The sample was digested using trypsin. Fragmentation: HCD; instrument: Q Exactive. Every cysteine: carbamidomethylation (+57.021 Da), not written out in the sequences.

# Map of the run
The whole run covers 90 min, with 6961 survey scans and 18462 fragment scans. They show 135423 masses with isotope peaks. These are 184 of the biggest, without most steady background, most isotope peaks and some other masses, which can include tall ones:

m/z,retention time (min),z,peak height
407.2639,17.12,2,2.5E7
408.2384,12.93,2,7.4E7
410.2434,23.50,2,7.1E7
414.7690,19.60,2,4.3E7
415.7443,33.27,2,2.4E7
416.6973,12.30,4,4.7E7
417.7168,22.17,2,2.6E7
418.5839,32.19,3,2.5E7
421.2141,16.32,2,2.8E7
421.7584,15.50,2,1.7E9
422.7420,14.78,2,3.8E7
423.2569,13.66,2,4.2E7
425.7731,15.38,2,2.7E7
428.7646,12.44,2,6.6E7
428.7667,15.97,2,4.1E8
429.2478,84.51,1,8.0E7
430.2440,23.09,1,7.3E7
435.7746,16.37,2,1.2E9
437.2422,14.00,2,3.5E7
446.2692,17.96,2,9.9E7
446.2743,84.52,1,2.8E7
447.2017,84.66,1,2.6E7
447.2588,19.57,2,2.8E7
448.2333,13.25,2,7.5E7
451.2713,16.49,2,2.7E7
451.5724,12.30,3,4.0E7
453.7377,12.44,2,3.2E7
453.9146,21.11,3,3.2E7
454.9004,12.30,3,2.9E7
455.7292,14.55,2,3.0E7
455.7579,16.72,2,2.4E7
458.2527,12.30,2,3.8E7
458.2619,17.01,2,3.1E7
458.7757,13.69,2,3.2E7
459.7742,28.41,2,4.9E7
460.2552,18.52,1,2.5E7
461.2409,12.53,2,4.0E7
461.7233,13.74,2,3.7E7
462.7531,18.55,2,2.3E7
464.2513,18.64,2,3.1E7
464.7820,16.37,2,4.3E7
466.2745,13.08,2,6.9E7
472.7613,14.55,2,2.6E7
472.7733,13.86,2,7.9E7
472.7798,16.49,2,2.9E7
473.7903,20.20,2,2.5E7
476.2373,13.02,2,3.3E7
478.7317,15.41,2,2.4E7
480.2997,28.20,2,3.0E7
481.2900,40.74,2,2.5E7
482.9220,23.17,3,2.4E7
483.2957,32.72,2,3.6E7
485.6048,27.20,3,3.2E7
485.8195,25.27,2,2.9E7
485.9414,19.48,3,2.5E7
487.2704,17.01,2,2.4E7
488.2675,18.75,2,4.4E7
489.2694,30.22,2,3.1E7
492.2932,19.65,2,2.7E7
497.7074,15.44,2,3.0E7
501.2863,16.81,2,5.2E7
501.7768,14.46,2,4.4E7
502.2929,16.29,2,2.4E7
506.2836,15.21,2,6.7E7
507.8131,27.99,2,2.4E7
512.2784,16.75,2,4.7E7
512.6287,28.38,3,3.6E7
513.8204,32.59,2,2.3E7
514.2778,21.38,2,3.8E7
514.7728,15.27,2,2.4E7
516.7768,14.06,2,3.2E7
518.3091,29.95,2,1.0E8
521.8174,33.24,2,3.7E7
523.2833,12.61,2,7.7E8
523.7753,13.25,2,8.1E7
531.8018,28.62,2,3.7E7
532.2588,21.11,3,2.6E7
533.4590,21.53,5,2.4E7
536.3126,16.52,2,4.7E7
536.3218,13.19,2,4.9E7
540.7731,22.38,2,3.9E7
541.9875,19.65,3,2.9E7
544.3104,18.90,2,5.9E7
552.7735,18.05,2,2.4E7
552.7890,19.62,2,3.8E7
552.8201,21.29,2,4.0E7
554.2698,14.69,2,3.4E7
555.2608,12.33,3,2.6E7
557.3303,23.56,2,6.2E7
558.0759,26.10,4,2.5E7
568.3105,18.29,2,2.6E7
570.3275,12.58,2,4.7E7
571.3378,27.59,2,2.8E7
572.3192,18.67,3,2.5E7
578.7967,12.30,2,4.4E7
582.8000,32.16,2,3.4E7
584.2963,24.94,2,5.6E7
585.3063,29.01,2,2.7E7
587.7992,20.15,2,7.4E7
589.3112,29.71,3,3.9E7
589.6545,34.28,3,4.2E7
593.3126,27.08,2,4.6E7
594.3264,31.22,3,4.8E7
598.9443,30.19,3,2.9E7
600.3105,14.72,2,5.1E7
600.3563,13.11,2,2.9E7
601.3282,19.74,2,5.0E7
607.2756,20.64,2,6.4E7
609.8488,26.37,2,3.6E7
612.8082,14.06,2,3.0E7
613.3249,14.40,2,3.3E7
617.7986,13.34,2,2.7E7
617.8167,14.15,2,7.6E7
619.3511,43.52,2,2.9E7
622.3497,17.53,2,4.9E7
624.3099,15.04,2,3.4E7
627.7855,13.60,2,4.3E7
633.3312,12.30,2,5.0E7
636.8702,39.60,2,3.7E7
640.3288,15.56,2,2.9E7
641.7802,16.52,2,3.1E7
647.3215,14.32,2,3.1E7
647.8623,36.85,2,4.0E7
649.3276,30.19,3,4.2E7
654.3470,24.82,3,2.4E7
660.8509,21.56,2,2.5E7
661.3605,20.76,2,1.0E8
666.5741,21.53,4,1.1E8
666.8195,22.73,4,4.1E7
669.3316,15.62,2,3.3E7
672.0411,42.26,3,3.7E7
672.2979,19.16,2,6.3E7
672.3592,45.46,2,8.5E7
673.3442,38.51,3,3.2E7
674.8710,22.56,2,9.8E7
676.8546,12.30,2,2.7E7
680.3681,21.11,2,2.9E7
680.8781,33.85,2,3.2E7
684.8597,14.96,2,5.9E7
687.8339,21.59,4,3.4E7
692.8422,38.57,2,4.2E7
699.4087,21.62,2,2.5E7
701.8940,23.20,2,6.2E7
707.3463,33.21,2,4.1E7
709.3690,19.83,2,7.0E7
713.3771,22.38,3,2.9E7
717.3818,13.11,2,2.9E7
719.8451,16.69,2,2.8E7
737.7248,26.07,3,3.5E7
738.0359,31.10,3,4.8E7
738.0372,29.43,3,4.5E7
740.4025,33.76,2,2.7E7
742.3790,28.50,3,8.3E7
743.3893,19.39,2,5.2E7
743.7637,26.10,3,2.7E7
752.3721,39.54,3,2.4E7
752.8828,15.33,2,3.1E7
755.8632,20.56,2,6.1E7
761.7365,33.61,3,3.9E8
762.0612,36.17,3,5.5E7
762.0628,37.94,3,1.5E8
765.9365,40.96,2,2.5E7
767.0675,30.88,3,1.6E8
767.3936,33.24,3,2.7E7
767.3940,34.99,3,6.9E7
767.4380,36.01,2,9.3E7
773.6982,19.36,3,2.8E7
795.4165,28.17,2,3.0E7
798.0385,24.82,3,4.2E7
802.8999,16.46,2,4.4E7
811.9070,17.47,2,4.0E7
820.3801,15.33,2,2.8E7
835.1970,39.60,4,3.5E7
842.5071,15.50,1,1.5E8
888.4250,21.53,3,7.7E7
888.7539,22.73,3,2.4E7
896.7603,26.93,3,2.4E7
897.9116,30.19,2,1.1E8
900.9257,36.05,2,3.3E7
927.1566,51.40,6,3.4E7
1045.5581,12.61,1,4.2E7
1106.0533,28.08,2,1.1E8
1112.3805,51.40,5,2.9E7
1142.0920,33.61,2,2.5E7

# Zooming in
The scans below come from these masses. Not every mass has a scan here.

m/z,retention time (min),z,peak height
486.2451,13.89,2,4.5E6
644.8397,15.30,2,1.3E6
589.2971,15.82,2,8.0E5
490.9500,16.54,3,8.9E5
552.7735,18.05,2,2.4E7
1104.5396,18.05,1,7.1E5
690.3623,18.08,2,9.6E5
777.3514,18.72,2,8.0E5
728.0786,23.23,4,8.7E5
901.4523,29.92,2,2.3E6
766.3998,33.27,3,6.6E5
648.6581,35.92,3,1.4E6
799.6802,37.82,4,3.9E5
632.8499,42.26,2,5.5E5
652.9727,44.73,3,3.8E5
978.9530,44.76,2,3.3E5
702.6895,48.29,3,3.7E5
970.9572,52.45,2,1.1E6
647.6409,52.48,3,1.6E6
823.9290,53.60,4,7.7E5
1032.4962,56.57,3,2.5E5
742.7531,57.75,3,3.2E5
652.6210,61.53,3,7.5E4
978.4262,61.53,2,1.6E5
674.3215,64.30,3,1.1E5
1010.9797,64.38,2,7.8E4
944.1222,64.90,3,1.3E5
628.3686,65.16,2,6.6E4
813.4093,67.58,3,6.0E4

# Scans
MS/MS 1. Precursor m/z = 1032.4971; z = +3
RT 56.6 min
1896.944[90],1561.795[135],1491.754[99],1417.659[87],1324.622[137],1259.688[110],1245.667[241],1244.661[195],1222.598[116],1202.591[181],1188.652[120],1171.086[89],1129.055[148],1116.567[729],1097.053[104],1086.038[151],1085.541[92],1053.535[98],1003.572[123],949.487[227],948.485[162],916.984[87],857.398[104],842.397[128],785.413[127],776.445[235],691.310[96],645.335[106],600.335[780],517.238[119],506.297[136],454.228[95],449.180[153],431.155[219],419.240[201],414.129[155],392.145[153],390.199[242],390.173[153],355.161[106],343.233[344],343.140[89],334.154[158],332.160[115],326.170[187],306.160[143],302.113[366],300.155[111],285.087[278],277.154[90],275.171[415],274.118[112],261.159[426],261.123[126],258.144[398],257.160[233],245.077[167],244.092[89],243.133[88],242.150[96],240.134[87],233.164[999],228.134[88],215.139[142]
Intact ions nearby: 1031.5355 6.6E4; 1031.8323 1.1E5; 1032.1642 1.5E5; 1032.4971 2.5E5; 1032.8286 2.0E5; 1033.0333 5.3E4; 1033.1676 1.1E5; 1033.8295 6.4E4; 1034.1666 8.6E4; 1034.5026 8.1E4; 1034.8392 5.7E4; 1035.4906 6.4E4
Leading candidate: no reliable match

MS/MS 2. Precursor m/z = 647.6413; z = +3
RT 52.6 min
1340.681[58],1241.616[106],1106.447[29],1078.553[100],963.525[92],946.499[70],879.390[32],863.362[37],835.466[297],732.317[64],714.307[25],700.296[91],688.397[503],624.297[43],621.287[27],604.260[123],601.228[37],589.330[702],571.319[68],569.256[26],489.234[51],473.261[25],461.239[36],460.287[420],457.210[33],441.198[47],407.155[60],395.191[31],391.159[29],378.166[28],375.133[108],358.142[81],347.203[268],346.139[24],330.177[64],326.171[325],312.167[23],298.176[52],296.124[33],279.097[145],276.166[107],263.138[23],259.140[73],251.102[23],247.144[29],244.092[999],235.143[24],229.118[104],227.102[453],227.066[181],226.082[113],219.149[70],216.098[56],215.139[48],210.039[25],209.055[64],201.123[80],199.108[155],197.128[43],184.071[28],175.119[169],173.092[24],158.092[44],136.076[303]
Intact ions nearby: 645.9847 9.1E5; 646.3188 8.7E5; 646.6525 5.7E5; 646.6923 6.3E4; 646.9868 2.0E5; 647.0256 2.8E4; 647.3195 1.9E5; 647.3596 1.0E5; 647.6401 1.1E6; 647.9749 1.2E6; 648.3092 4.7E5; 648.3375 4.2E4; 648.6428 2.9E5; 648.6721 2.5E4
Leading candidate: DQMPEVYDQFVEIATR
How sure: high
Ion assignments: 244.092: b2 | 589.330: y5 | 688.397: y6 | 227.102: PE internal | 460.287: y4 | 326.171: PEV internal | 136.076: Imm-Y | 835.466: y7 | 347.203: y3 | 227.066: b2-NH3 | 175.119: y1 | 199.108: PE-CO internal | 279.097: YD internal | 604.260: PEVYD internal | 226.082: b2-H2O | 375.133: b3 | 276.166: y2 | 1241.616: y10 | 229.118: EV internal | 1078.553: y9 | 963.525: y8 | 700.296: b6 | 358.142: MPE internal | 201.123: EV-CO internal | 259.140: y2-NH3 | 219.149: FV-CO internal | 946.499: y8-NH3 | 571.319: y5-H2O | 330.177: y3-NH3 | 732.317: PEVYDQ internal | 407.155: YDQ internal | 1340.681: y11 | 216.098: a2 | 489.234: PEVY internal | 158.092: y1-NH3 | 601.228: b5 | 863.362: b7 | 457.210: MPEV internal | 247.144: FV internal | 391.159: DQF internal | 1106.447: b9 | 378.166: VYD internal | 473.261: y8-H2O²⁺ | 235.143: VY-CO internal | 173.092: AT internal | 251.102: YD-CO internal | 263.138: VY internal

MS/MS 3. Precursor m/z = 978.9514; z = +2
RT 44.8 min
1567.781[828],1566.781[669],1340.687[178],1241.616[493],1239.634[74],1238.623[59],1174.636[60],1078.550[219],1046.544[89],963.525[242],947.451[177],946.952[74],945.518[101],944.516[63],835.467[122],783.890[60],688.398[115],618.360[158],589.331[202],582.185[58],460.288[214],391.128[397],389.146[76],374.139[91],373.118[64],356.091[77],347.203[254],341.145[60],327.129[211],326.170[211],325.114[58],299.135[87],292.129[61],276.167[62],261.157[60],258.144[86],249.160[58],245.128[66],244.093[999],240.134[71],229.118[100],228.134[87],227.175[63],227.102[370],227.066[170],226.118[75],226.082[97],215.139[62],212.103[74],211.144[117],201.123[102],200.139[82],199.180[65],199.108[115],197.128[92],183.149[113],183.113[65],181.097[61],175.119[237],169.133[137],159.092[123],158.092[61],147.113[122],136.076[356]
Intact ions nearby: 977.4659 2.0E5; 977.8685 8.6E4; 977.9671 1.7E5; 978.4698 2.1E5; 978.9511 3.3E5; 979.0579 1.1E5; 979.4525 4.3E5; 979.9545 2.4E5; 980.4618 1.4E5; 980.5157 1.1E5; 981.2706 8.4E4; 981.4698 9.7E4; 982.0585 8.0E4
Relative to scan 2, this peptide measures about 15.99 Da heavier. The peaks in common include that scan's y4, y5, y6, y7, y8, y9, y10 and y11. Moved by the same mass: that scan's b3 to 391.128.
Leading candidate: DQM[Oxidation]PEVYDQFVEIATR
How sure: high
Ion assignments: 244.093: b2 | 1567.781: y13 M+1 | 1566.781: y13 | 1241.616: y10 | 391.128: b3 | 227.102: PE internal | 136.076: Imm-Y | 347.203: y3 | 963.525: y8 | 175.119: y1 | 1078.550: y9 | 460.288: y4 | 326.170: PEV internal | 327.129: b3-CH4SO | 589.331: y5 | 1340.687: y11 | 227.066: b2-NH3 | 835.467: y7 | 688.398: y6 | 199.108: PE-CO internal | 201.123: EV-CO internal | 945.518: y8-H2O | 229.118: EV internal | 226.082: b2-H2O | 374.139: M[Oxidation]PE internal | 946.952: precursor-CH4SO²⁺ | 373.118: b3-H2O | 276.167: y2 | 158.092: y1-NH3 | 783.890: y13²⁺

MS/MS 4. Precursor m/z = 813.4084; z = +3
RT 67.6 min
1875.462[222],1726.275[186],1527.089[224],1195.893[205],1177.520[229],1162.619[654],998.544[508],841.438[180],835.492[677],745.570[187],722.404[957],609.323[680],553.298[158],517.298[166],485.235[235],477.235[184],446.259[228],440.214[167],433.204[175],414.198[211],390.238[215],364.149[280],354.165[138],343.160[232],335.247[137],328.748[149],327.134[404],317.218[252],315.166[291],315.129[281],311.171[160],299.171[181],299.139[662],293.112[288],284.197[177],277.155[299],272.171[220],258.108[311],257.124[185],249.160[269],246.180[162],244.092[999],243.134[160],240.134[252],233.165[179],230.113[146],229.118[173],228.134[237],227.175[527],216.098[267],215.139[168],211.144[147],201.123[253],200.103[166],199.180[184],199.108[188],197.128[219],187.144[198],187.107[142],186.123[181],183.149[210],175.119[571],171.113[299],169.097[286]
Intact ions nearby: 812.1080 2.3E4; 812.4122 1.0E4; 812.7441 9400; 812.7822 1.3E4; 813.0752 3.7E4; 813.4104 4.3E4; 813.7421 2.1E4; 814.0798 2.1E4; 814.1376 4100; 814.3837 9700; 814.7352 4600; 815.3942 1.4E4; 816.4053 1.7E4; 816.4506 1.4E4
Leading candidate: GILGADDM[Oxidation]GPYAVYYILYEAVK as its M+1 isotope
How sure: fairly high
Ion assignments: 244.092: GAD internal | 722.404: y6 | 609.323: y5 | 835.492: y7 | 998.544: y8 | 171.113: b2 | 364.149: YEA internal | 317.218: y3 | 1177.520: b12 | 446.259: y4 | 390.238: YIL internal | 477.235: LYEA internal | 284.197: b3 | 440.214: YYI internal | 246.180: y2 | 553.298: YYIL internal

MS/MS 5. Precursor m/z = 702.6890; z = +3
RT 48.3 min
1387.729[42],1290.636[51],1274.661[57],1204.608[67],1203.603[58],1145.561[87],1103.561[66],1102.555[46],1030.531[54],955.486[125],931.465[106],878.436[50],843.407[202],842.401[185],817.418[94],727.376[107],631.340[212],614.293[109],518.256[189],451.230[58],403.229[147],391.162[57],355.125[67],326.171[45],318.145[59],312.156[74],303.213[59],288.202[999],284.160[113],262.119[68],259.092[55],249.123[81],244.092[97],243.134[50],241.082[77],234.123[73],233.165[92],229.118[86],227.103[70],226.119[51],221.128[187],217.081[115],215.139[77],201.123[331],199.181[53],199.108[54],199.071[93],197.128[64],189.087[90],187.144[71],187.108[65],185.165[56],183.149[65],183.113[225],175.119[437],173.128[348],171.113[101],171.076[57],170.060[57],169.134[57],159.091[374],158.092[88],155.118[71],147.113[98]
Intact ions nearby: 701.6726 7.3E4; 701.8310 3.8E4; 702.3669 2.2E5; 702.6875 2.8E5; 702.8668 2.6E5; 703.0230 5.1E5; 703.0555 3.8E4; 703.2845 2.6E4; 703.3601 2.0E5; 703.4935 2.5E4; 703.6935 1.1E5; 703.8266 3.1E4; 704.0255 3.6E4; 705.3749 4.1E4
Leading candidate: LSEENFLKDVNWLDDLR
How sure: high
Ion assignments: 288.202: y2 | 175.119: y1 | 159.091: Imm-W | 173.128: a2 | 201.123: b2 | 183.113: b2-H2O | 631.340: y5 | 843.407: b14-H2O²⁺ | 518.256: y4 | 403.229: y3 | 217.081: SE internal | 931.465: y7 | 244.092: EN internal | 817.418: y6 | 199.071: SE-H2O internal | 189.087: SE-CO internal | 158.092: y1-NH3 | 1145.561: y9 | 229.118: LD internal | 241.082: EE-H2O internal | 312.156: b3-H2O | 234.123: NF-CO internal | 262.119: NF internal | 391.162: ENF internal | 259.092: EE internal | 1030.531: y8

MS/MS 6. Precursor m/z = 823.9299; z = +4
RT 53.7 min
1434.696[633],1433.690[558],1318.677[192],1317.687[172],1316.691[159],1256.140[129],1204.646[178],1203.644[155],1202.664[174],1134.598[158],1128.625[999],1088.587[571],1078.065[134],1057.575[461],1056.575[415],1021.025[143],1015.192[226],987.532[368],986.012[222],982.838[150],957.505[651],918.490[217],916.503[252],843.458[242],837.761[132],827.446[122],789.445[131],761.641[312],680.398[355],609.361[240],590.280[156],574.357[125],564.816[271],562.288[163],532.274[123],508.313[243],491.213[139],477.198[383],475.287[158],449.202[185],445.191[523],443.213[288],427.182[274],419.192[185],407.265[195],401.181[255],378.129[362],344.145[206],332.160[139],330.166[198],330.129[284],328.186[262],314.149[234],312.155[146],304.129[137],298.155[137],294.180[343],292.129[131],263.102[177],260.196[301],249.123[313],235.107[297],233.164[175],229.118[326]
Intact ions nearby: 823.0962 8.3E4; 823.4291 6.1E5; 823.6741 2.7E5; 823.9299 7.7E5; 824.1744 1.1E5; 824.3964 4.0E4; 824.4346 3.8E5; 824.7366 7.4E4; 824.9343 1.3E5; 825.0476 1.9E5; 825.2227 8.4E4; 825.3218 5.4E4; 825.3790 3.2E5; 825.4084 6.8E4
Leading candidate: TFPSFSLGWNIAHENFWKPLENTVNTLK as its M+2 isotope
How sure: fairly high
Ion assignments: 1128.625: y10 | 249.123: b2 | 260.196: y2 | 564.816: y10²⁺ | 843.458: y14-H2O²⁺ | 918.490: y8 | 475.287: y4 | 1134.598: y19²⁺ | 1021.025: y17²⁺ | 837.761: y21³⁺ | 789.445: y7 | 1256.140: y21²⁺ | 574.357: y5

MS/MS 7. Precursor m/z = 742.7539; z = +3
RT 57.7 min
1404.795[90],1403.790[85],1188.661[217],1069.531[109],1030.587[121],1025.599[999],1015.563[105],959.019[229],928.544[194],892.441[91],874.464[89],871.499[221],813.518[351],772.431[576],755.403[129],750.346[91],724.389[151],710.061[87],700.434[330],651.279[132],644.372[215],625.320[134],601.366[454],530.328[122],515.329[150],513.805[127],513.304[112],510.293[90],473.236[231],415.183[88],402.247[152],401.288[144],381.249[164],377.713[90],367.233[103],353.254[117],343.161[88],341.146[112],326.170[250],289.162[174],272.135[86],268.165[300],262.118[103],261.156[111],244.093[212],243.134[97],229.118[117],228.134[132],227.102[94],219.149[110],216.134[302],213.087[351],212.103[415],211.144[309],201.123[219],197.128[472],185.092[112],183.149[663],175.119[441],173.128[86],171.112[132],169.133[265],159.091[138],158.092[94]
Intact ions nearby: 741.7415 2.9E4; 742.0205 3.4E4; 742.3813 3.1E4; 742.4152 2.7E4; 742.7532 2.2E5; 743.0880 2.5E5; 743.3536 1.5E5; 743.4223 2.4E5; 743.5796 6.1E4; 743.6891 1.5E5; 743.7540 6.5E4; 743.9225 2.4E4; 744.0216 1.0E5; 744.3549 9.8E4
Leading candidate: VPLGLEDVSKYPDLVAELLR
How sure: high
Ion assignments: 1025.599: y9 | 197.128: b2 | 601.366: y5 | 175.119: y1 | 813.518: y7 | 700.434: y6 | 268.165: PLG internal | 169.133: a2 | 326.170: PDL internal | 959.019: y17²⁺ | 1188.661: y10 | 928.544: y8 | 381.249: PLGL internal | 724.389: b7 | 401.288: y3 | 625.320: PLGLED internal | 513.805: y9²⁺ M+1 | 530.328: y4 | 513.304: y9²⁺ | 1015.563: y18²⁺ | 367.233: b4 | 158.092: y1-NH3 | 510.293: PLGLE internal | 1404.795: y12 M+1 | 415.183: GLED internal | 1403.790: y12
Apparently also in the isolation window: NPEYFVDCFNAVQELINR (3+, m/z 743.35): 212.103: b2 | 289.162: y2 | 341.146: b3 | 402.247: y3 | 515.329: y4 | 644.372: y5 | 651.279: b5 | 750.346: b6 | 772.431: y6 | 871.499: y7

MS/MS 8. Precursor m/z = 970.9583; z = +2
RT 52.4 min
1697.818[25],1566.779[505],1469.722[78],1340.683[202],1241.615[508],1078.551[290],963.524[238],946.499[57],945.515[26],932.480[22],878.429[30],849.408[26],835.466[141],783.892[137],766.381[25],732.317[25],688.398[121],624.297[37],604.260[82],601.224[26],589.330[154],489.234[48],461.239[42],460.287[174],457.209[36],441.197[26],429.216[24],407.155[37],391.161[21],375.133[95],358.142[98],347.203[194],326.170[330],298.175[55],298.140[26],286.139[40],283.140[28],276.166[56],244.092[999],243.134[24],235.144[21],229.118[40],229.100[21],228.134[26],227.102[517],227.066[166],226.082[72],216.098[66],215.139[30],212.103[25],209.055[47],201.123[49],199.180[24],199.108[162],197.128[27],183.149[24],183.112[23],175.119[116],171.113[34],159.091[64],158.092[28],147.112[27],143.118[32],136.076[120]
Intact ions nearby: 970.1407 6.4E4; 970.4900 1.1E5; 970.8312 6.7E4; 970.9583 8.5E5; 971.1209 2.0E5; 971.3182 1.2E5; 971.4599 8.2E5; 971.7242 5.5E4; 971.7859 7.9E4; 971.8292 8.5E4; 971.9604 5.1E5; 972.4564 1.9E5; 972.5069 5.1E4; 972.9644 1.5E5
The same neutral mass as scan 2, at another charge and at about the same time. The peaks in common include that scan's y4, y5, y6, y7, y8, y9, y10 and y11.
Leading candidate: DQMPEVYDQFVEIATR
How sure: high
Ion assignments: 244.092: b2 | 227.102: PE internal | 1241.615: y10 | 1566.779: y13 | 326.170: PEV internal | 1078.551: y9 | 963.524: y8 | 1340.683: y11 | 347.203: y3 | 460.287: y4 | 227.066: b2-NH3 | 199.108: PE-CO internal | 589.330: y5 | 835.466: y7 | 783.892: y13²⁺ | 688.398: y6 | 136.076: Imm-Y | 175.119: y1 | 358.142: MPE internal | 375.133: b3 | 604.260: PEVYD internal | 1469.722: y12 | 226.082: b2-H2O | 216.098: a2 | 946.499: y8-NH3 | 276.166: y2 | 201.123: EV-CO internal | 489.234: PEVY internal | 229.118: EV internal | 407.155: YDQ internal | 457.209: MPEV internal | 215.139: EI-CO internal | 158.092: y1-NH3 | 849.408: y14²⁺ | 945.515: y8-H2O | 601.224: b5 | 1697.818: y14 | 732.317: PEVYDQ internal | 243.134: EI internal | 391.161: DQF internal | 229.100: MP internal

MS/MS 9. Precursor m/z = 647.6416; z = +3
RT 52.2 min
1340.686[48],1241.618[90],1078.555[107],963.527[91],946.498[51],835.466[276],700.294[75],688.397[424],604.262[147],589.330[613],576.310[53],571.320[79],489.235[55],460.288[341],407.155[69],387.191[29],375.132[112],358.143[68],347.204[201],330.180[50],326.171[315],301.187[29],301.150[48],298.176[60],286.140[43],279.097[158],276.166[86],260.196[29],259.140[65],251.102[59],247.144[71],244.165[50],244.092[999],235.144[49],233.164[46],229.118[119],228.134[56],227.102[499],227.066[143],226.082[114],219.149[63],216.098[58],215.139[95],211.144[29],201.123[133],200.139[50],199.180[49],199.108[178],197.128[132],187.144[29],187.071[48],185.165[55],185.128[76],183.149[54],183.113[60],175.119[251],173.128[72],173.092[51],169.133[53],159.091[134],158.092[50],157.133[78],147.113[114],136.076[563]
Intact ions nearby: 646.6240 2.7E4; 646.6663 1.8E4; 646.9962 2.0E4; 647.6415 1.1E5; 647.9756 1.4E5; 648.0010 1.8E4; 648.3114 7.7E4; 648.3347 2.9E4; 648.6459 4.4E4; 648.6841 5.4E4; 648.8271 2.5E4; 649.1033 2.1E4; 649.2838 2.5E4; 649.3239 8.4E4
The same precursor as scan 2 and at about the same time. Shared peaks include scan 2's y4, y5, y6, y7, y8, y9, y10 and y11.
Leading candidate: DQMPEVYDQFVEIATR
How sure: high
Ion assignments: 244.092: b2 | 589.330: y5 | 136.076: Imm-Y | 227.102: PE internal | 688.397: y6 | 460.288: y4 | 326.171: PEV internal | 835.466: y7 | 175.119: y1 | 347.204: y3 | 199.108: PE-CO internal | 279.097: YD internal | 604.262: PEVYD internal | 227.066: b2-NH3 | 201.123: EV-CO internal | 229.118: EV internal | 226.082: b2-H2O | 375.132: b3 | 1078.555: y9 | 963.527: y8 | 1241.618: y10 | 276.166: y2 | 571.320: y5-H2O | 157.133: IA-CO internal | 185.128: IA internal | 700.294: b6 | 247.144: FV internal | 407.155: YDQ internal | 358.143: MPE internal | 259.140: y2-NH3 | 219.149: FV-CO internal | 251.102: YD-CO internal | 216.098: a2 | 489.235: PEVY internal | 173.092: AT internal | 946.498: y8-NH3 | 158.092: y1-NH3 | 330.180: y3-NH3 | 1340.686: y11

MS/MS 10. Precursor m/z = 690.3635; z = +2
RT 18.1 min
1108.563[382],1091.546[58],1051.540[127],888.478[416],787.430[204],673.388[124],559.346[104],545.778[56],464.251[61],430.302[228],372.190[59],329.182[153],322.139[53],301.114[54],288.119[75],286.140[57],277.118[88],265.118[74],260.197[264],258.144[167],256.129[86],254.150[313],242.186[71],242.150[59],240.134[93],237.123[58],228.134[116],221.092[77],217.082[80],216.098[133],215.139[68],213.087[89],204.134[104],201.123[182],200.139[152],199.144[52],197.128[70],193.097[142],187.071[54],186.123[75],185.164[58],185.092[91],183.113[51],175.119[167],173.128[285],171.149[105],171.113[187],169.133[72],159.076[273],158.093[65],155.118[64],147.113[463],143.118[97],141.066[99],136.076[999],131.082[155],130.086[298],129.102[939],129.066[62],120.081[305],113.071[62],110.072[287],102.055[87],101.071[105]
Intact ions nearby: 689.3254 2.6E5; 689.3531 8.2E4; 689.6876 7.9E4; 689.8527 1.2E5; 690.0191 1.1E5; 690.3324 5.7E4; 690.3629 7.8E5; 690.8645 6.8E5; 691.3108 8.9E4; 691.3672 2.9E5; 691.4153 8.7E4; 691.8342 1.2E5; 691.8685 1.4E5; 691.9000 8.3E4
Leading candidate: ASLGYTNNEGIIK
How sure: high
Ion assignments: 136.076: Imm-Y | 129.102: y1-H2O | 147.113: y1 | 888.478: y8 | 1108.563: y10 | 254.150: b3-H2O | 130.086: y1-NH3 | 173.128: SL-CO internal | 159.076: b2 | 260.197: y2 | 430.302: y4 | 787.430: y7 | 171.113: LG internal | 201.123: SL internal | 258.144: SLG internal | 131.082: a2 | 329.182: b4 | 193.097: GY-CO internal | 216.098: TN internal | 1051.540: y9 | 673.388: y6 | 559.346: y5 | 141.066: b2-H2O | 143.118: LG-CO internal | 240.134: SLG-H2O internal | 102.055: Imm-E | 221.092: GY internal | 265.118: YT internal | 242.186: y2-H2O | 237.123: YT-CO internal | 1091.546: y10-NH3 | 545.778: y10-H2O²⁺ | 187.071: EG internal | 301.114: NEG internal | 322.139: GYT internal | 183.113: SL-H2O internal

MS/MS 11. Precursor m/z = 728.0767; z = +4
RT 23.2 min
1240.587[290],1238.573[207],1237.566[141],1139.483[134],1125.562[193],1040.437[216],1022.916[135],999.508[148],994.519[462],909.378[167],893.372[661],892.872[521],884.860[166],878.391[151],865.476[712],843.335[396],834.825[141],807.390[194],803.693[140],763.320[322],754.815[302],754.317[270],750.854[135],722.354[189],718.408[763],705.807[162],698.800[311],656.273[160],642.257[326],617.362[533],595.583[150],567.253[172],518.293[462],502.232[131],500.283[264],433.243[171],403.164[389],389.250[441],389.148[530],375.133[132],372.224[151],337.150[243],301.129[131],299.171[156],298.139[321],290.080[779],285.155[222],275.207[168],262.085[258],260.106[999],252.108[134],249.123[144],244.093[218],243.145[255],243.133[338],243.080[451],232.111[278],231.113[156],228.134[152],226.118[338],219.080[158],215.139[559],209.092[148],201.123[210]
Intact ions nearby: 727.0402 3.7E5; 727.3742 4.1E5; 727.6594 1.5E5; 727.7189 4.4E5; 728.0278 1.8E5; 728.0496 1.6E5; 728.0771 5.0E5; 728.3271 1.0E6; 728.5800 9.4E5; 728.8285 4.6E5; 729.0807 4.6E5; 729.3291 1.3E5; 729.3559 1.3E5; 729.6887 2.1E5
Leading candidate: VCELLENHYHDMQDMEFTVENKK
How sure: medium
Ion assignments: 260.106: b2 | 290.080: CE internal | 718.408: y6 | 865.476: y7 | 893.372: b14²⁺ M+1 | 215.139: EL-CO internal | 617.362: y5 | 389.148: b3 | 892.872: b14²⁺ | 994.519: y8 | 518.293: y4 | 389.250: y3 | 403.164: CEL internal | 243.133: EL internal | 1240.587: y10 | 232.111: a2 | 500.283: y4-H2O | 262.085: CE-CO internal | 243.145: NK internal | 244.093: EN internal | 201.123: TV internal | 1125.562: y9 | 433.243: y7²⁺ | 275.207: y2 | 705.807: b11²⁺ | 231.113: FT-H2O internal | 372.224: y3-NH3 | 595.583: b14³⁺ | 249.123: FT internal | 1022.916: b16²⁺ | 1139.483: y18-NH3²⁺ | 252.108: NH internal | 375.133: DMQ internal | 301.129: HY internal | 502.232: b4

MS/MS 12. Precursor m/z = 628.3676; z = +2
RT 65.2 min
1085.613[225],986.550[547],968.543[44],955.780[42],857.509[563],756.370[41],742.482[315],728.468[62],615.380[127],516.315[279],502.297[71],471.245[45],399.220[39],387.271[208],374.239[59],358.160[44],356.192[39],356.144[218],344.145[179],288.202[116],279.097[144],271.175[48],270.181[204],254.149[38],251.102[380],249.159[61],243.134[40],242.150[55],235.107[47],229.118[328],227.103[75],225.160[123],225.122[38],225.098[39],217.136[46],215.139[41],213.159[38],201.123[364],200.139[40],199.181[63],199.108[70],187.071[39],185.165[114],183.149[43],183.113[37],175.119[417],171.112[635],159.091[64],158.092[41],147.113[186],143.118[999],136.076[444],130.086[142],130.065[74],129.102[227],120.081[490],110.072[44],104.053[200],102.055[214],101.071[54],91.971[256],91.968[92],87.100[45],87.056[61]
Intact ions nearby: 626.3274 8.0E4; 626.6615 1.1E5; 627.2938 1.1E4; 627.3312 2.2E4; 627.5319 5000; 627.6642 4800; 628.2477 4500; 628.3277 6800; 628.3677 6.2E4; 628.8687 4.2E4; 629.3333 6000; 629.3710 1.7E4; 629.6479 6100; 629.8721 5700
Leading candidate: GLVEELNQILK
How sure: high
Ion assignments: 143.118: a2 | 171.112: b2 | 857.509: y7 | 986.550: y8 | 129.102: y1-H2O | 1085.613: y9 | 102.055: Imm-E | 270.181: b3 | 147.113: y1 | 130.086: y1-NH3 | 615.380: y5 | 728.468: y6 | 87.056: Imm-N | 101.071: Imm-Q | 471.245: LVEE internal | 358.160: VEE internal | 968.543: y8-H2O | 399.220: b4 | 356.192: LNQ internal

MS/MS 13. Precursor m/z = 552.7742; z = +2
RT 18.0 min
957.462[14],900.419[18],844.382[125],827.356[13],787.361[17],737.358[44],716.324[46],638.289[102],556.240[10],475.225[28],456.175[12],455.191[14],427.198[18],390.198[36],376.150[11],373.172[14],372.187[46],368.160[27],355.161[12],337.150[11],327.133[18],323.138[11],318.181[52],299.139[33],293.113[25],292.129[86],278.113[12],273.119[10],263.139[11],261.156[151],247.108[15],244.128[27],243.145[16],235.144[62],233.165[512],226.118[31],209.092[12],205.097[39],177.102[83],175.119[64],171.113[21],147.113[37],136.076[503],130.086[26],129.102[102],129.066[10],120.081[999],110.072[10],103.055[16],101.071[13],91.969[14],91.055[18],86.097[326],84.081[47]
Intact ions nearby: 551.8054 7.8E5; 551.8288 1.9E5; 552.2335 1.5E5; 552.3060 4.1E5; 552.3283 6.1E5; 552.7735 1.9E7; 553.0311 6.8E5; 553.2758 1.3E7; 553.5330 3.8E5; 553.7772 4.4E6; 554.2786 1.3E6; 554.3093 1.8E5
Leading candidate: FLGAYYENK
How sure: fairly high
Ion assignments: 120.081: Imm-F | 233.165: a2 | 136.076: Imm-Y | 86.097: Imm-L/I | 261.156: b2 | 844.382: b7 | 129.102: y1-H2O | 292.129: GAY internal | 318.181: b3 | 84.081: Imm-K-NH3 | 716.324: y5 | 372.187: y3-H2O | 147.113: y1 | 390.198: y3 | 299.139: YY-CO internal | 244.128: y2-NH3 | 130.086: y1-NH3 | 293.113: YE internal | 171.113: LG internal | 327.133: YY internal | 787.361: y6 | 243.145: y2-H2O | 957.462: y8 | 455.191: GAYY internal | 373.172: y3-NH3 | 101.071: GA-CO internal | 827.356: y7-NH3 | 456.175: YYE internal | 129.066: GA internal

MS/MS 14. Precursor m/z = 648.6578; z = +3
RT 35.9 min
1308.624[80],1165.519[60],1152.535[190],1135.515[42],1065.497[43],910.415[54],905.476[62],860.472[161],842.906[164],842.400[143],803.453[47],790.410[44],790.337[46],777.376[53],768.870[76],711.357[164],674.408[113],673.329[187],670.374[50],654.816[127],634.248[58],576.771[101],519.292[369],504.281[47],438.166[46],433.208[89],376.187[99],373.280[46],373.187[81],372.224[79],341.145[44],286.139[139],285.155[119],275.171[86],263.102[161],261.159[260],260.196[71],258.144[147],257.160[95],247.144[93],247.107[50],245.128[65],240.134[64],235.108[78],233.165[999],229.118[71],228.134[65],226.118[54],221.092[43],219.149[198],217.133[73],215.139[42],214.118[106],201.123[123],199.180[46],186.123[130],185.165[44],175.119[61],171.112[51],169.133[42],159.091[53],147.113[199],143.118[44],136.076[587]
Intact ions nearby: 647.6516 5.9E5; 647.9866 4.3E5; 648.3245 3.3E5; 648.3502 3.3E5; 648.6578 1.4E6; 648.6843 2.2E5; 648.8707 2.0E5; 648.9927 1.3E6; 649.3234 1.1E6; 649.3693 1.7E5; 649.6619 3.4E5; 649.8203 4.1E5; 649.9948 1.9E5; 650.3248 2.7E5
Leading candidate: FLFDLGVSCKEEPFQK
How sure: high
Ion assignments: 233.165: a2 | 519.292: y4 | 261.159: b2 | 147.113: y1 | 1152.535: y9 | 711.357: y12²⁺ | 842.906: y14²⁺ M+1 | 263.102: FD internal | 258.144: y2-NH3 | 842.400: y14²⁺ | 286.139: DLG internal | 654.816: y11²⁺ | 201.123: DL-CO internal | 576.771: y9²⁺ | 376.187: LFD internal | 257.160: y2-H2O | 433.208: FDLG internal | 275.171: y2 | 373.187: PFQ internal | 1308.624: y11 | 235.108: FD-CO internal | 768.870: y13²⁺ | 217.133: PF-CO internal | 229.118: DL internal | 245.128: PF internal | 905.476: y7 | 777.376: y6 | 171.112: LG internal | 143.118: LG-CO internal | 1065.497: y8 | 1135.515: y9-NH3

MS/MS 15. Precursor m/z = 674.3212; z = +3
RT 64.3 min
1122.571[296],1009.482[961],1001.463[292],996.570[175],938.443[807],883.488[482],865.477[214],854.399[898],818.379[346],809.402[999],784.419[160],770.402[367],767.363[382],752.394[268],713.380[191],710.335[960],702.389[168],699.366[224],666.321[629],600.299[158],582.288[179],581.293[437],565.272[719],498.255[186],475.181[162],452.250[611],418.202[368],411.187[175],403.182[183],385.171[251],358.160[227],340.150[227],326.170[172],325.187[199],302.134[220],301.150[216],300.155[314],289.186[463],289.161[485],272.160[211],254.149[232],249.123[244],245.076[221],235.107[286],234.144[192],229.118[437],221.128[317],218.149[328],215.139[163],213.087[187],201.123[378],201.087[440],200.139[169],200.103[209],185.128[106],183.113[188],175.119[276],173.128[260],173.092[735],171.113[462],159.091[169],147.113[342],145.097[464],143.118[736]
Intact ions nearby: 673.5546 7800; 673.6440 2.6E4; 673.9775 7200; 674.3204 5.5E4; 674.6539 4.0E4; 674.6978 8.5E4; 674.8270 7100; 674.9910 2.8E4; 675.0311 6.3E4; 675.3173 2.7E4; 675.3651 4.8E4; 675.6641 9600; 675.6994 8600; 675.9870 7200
Leading candidate: TAETILDEFFSTTFEGGR
How sure: high
Ion assignments: 854.399: y8 | 173.092: b2 | 565.272: y5 | 666.321: y6 | 289.161: y3 | 145.097: a2 | 767.363: y7 | 418.202: y4 | 1001.463: y9 | 175.119: y1 | 385.171: b4-H2O | 358.160: LDE internal | 340.150: LDE-H2O internal | 302.134: b3 | 498.255: b5-H2O | 403.182: b4

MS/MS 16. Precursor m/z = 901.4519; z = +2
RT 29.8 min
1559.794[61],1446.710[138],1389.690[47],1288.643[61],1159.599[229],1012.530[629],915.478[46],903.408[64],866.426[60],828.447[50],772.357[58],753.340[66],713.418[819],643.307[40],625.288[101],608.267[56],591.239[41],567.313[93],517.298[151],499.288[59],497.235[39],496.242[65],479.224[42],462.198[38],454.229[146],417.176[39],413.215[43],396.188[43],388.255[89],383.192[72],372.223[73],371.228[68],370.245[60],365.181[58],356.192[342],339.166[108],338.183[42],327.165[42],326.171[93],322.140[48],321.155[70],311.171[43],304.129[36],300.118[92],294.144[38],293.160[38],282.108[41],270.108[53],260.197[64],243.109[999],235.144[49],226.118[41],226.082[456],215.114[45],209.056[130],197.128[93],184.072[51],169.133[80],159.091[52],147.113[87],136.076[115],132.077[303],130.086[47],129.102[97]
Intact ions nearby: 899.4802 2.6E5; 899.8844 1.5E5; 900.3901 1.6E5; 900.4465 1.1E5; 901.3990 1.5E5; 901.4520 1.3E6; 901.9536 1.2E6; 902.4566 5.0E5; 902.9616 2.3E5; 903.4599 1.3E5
Leading candidate: unidentified

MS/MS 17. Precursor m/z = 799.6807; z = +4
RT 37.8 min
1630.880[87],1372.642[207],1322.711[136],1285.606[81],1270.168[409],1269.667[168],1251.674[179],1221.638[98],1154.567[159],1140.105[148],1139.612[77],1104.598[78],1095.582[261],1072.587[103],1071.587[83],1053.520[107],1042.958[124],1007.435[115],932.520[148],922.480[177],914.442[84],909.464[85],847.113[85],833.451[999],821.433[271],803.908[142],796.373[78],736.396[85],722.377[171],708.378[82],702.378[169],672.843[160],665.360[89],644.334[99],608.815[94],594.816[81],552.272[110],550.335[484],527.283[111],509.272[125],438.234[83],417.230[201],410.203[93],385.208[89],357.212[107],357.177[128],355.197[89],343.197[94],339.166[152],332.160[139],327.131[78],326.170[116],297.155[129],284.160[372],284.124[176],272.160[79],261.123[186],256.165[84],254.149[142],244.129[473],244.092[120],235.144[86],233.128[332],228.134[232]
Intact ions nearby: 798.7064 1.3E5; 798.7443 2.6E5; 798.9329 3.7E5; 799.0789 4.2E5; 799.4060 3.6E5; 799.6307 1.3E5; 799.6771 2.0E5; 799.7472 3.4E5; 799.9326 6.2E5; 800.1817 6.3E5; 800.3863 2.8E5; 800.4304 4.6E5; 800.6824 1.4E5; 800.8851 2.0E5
Leading candidate: TTVTAALPYANGGVHIGHLAGVYVPADIYVR
How sure: fairly high
Ion assignments: 833.451: y7 | 550.335: y4 | 244.129: TAA internal | 1270.168: y24²⁺ M+1 | 284.160: b3-H2O | 1095.582: y9 | 228.134: AGV internal | 417.230: y7²⁺ | 1251.674: y11 | 284.124: PAD internal | 1269.667: y24²⁺ | 932.520: y8 | 1140.105: y22²⁺ M+1 | 803.908: b17-NH3²⁺ | 254.149: VTA-H2O internal | 332.160: PYA internal | 1322.711: y12 | 527.283: b6-H2O | 357.212: TAAL internal | 343.197: VTAA internal | 665.360: y5 | 385.208: b4-H2O | 736.396: y6 | 256.165: AAL internal | 272.160: VTA internal | 1139.612: y22²⁺

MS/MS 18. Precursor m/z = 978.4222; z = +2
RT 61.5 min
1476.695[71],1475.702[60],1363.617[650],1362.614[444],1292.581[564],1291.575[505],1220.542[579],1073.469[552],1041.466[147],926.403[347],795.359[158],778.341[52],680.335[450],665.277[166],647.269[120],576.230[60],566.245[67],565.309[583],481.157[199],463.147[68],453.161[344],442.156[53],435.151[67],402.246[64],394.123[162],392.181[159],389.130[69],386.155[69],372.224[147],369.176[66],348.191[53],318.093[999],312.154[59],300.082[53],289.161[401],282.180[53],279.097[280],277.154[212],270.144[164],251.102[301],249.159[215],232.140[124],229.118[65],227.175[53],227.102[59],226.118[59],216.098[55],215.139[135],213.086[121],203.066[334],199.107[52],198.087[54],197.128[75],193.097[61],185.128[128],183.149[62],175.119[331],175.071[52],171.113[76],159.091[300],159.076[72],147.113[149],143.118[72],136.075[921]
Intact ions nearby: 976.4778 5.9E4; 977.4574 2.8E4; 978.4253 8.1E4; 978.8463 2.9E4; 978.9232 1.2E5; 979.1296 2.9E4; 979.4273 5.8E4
Leading candidate: SDDYLAAFFMDDYIGGR
How sure: fairly high
Ion assignments: 318.093: b3 | 136.075: Imm-Y | 1363.617: y12 M+1 | 565.309: y5 | 1220.542: y10 | 1292.581: y11 M+1 | 1073.469: y9 | 1291.575: y11 | 680.335: y6 | 1362.614: y12 | 289.161: y3 | 926.403: y8 | 453.161: a4 | 203.066: b2 | 175.119: y1 | 251.102: DY-CO internal | 279.097: DY internal | 249.159: YL-CO internal | 277.154: YL internal | 481.157: b4 | 665.277: b6 | 394.123: DDY internal | 392.181: DYL internal | 795.359: y7 | 185.128: LA internal | 232.140: y2 | 647.269: b6-H2O | 171.113: IG internal | 143.118: IG-CO internal | 1476.695: y13 M+1 | 463.147: b4-H2O | 402.246: y4 | 576.230: b5-H2O | 1475.702: y13 | 348.191: YLA internal | 300.082: b3-H2O | 175.071: a2 | 778.341: y7-NH3

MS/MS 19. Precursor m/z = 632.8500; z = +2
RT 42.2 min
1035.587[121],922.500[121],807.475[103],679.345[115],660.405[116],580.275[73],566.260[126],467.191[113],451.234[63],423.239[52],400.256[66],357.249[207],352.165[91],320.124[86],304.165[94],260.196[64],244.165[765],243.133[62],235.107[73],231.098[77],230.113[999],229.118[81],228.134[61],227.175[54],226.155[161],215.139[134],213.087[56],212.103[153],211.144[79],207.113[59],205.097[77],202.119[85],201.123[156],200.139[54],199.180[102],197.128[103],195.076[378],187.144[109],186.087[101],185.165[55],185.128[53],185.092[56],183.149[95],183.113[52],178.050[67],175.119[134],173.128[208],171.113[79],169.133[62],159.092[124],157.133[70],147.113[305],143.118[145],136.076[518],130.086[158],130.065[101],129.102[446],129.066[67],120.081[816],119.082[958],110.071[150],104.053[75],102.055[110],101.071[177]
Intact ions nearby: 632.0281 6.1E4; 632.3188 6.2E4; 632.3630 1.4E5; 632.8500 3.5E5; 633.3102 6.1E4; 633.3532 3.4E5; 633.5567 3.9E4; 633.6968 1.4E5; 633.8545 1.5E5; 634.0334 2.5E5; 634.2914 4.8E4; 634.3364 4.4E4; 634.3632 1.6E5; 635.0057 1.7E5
Leading candidate: TQLDFGFVLPK
How sure: high
Ion assignments: 230.113: b2 | 120.081: Imm-F | 244.165: y2 | 129.102: y1-H2O | 147.113: y1 | 357.249: y3 | 101.071: Imm-Q | 226.155: y2-H2O | 130.086: y1-NH3 | 212.103: b2-H2O | 922.500: y8 | 1035.587: y9 | 660.405: y6 | 467.191: DFGF internal | 807.475: y7 | 304.165: GFV internal | 352.165: FGF internal | 320.124: DFG internal | 202.119: a2 | 451.234: FGFV internal | 213.087: b2-NH3

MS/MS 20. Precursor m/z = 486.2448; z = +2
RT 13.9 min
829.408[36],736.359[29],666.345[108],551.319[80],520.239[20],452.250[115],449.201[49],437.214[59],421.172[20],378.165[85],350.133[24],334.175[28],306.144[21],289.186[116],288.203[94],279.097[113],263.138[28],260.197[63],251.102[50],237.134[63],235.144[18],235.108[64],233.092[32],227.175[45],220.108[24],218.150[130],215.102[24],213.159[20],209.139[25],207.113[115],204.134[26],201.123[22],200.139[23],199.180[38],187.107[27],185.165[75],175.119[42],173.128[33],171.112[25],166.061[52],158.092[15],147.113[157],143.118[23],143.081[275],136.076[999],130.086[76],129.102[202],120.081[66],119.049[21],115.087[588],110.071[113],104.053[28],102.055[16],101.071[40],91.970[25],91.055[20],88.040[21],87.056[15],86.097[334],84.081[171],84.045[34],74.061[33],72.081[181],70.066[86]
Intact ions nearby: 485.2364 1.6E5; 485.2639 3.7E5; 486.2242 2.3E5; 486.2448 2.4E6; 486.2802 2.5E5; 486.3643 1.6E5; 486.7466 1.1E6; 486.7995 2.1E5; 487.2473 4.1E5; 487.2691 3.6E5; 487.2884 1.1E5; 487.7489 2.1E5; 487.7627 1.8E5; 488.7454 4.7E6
Leading candidate: not identified

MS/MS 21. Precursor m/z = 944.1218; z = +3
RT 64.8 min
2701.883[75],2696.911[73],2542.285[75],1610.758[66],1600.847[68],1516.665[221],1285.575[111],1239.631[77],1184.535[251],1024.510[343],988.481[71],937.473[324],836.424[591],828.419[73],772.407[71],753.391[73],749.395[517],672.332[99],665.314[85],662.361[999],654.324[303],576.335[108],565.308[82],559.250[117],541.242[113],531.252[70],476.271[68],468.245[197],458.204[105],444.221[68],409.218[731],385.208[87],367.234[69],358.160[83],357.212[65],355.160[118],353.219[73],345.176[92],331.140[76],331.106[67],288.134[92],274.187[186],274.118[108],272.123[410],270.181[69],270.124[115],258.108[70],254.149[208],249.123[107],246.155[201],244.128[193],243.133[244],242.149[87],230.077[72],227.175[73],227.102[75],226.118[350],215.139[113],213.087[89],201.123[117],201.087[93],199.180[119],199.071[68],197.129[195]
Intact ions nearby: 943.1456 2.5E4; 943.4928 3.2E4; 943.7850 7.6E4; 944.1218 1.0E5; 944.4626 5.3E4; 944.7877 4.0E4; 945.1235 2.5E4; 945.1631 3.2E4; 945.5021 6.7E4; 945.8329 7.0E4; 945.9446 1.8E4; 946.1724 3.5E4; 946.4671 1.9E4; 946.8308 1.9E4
Leading candidate: DGVWTLVGIVSWGSSTCSTSSPGVYAR as its M+1 isotope
How sure: high
Ion assignments: 662.361: y6 | 409.218: y3 | 836.424: y8 | 749.395: y7 | 272.123: b3 | 1024.510: y10 | 937.473: y9 | 654.324: b6-H2O | 1184.535: y11 | 1516.665: y15 | 254.149: PGV internal | 246.155: y2 | 197.129: TL-H2O internal | 244.128: a3 | 559.250: b5 | 270.124: WT-H2O internal | 215.139: TL internal | 541.242: b5-H2O | 1285.575: y12 | 274.118: SW internal | 458.204: b4 | 672.332: b6 | 288.134: WT internal | 565.308: y5 | 331.140: SWG internal | 753.391: b7-H2O | 828.419: b8 | 531.252: a5 | 270.181: LVG internal | 444.221: GVWT internal | 357.212: GIVS internal

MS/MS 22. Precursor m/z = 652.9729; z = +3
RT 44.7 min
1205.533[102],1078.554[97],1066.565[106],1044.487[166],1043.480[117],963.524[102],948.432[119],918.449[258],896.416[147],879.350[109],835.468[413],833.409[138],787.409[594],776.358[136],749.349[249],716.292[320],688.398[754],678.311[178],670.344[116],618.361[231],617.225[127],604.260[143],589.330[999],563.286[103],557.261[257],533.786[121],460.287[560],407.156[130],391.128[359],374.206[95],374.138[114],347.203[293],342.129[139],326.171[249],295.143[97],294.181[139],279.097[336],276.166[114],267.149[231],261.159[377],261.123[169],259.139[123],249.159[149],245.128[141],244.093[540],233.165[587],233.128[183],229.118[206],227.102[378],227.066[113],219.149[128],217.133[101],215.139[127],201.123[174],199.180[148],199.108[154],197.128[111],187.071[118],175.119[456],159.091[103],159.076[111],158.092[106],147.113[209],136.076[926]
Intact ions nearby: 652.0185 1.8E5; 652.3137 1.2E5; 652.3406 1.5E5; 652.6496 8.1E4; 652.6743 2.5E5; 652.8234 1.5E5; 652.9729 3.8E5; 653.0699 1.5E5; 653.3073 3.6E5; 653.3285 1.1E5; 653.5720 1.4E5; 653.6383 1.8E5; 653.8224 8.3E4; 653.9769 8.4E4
The same neutral mass as scan 3, in a different charge state and at about the same time. Recurring here: scan 3's y2, y3, y4, y5, y6, y7, y8 and y9.
Leading candidate: DQM[Oxidation]PEVYDQFVEIATR
How sure: high
Ion assignments: 589.330: y5 | 136.076: Imm-Y | 688.398: y6 | 460.287: y4 | 244.093: b2 | 175.119: y1 | 835.468: y7 | 227.102: PE internal | 391.128: b3 | 279.097: YD internal | 716.292: b6 | 347.203: y3 | 326.171: PEV internal | 229.118: EV internal | 201.123: EV-CO internal | 199.108: PE-CO internal | 604.260: PEVYD internal | 407.156: YDQ internal | 617.225: b5 | 259.139: y2-NH3 | 276.166: y2 | 374.138: M[Oxidation]PE internal | 227.066: b2-NH3 | 879.350: b7 | 158.092: y1-NH3 | 963.524: y8 | 1078.554: y9

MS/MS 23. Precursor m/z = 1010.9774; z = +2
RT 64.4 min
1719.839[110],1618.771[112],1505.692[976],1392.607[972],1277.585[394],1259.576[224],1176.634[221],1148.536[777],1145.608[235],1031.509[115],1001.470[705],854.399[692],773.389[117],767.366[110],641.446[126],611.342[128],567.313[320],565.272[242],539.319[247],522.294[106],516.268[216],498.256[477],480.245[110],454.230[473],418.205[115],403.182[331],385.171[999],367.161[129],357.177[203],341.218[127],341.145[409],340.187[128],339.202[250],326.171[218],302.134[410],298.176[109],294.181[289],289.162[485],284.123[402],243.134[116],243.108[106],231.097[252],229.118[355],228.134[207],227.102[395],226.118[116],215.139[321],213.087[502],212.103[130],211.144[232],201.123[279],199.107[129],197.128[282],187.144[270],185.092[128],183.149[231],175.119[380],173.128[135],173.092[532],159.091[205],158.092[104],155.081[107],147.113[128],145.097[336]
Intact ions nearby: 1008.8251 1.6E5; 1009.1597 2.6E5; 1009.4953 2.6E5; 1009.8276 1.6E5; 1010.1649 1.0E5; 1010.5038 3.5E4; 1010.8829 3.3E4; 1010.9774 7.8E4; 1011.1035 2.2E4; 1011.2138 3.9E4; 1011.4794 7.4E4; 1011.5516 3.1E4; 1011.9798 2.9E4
The same neutral mass as scan 15, in a different charge state and at about the same time. Shared peaks include scan 15's b4, y1, y3, y4, y5, y7, y8 and y9.
Leading candidate: TAETILDEFFSTTFEGGR
How sure: high
Ion assignments: 385.171: b4-H2O | 1505.692: y13 | 1392.607: y12 | 1148.536: y10 | 1001.470: y9 | 854.399: y8 | 173.092: b2 | 213.087: ET-H2O internal | 289.162: y3 | 498.256: b5-H2O | 302.134: b3 | 284.123: b3-H2O | 1277.585: y11 | 175.119: y1 | 229.118: LD internal | 145.097: a2 | 403.182: b4 | 215.139: TI internal | 197.128: TI-H2O internal | 201.123: LD-CO internal | 187.144: TI-CO internal | 231.097: ET internal | 565.272: y5 | 1259.576: y11-H2O | 516.268: b5 | 611.342: b6-H2O | 418.205: y4 | 1618.771: y14 | 767.366: y7 | 155.081: b2-H2O | 158.092: y1-NH3

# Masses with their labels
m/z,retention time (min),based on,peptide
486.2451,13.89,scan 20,unknown
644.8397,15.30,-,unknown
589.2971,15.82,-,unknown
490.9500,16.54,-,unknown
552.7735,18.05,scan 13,FLGAYYENK
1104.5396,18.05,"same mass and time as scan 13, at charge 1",FLGAYYENK
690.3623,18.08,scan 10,ASLGYTNNEGIIK
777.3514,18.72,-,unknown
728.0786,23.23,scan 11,VCELLENHYHDMQDMEFTVENKK (uncertain)
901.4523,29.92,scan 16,unknown
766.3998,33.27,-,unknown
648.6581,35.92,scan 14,FLFDLGVSCKEEPFQK
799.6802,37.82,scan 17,TTVTAALPYANGGVHIGHLAGVYVPADIYVR
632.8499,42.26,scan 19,TQLDFGFVLPK
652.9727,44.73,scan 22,DQM[Oxidation]PEVYDQFVEIATR
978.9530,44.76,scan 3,DQM[Oxidation]PEVYDQFVEIATR
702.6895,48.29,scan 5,LSEENFLKDVNWLDDLR
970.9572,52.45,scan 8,DQMPEVYDQFVEIATR
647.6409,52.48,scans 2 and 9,DQMPEVYDQFVEIATR
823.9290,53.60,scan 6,TFPSFSLGWNIAHENFWKPLENTVNTLK as its M+2 isotope
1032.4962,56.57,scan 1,unknown
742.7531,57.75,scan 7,VPLGLEDVSKYPDLVAELLR
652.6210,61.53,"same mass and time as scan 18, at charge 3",SDDYLAAFFMDDYIGGR
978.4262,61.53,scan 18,SDDYLAAFFMDDYIGGR
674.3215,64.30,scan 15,TAETILDEFFSTTFEGGR
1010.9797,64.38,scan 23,TAETILDEFFSTTFEGGR
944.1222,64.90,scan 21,DGVWTLVGIVSWGSSTCSTSSPGVYAR as its M+1 isotope
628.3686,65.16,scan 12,GLVEELNQILK
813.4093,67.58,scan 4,GILGADDM[Oxidation]GPYAVYYILYEAVK as its M+1 isotope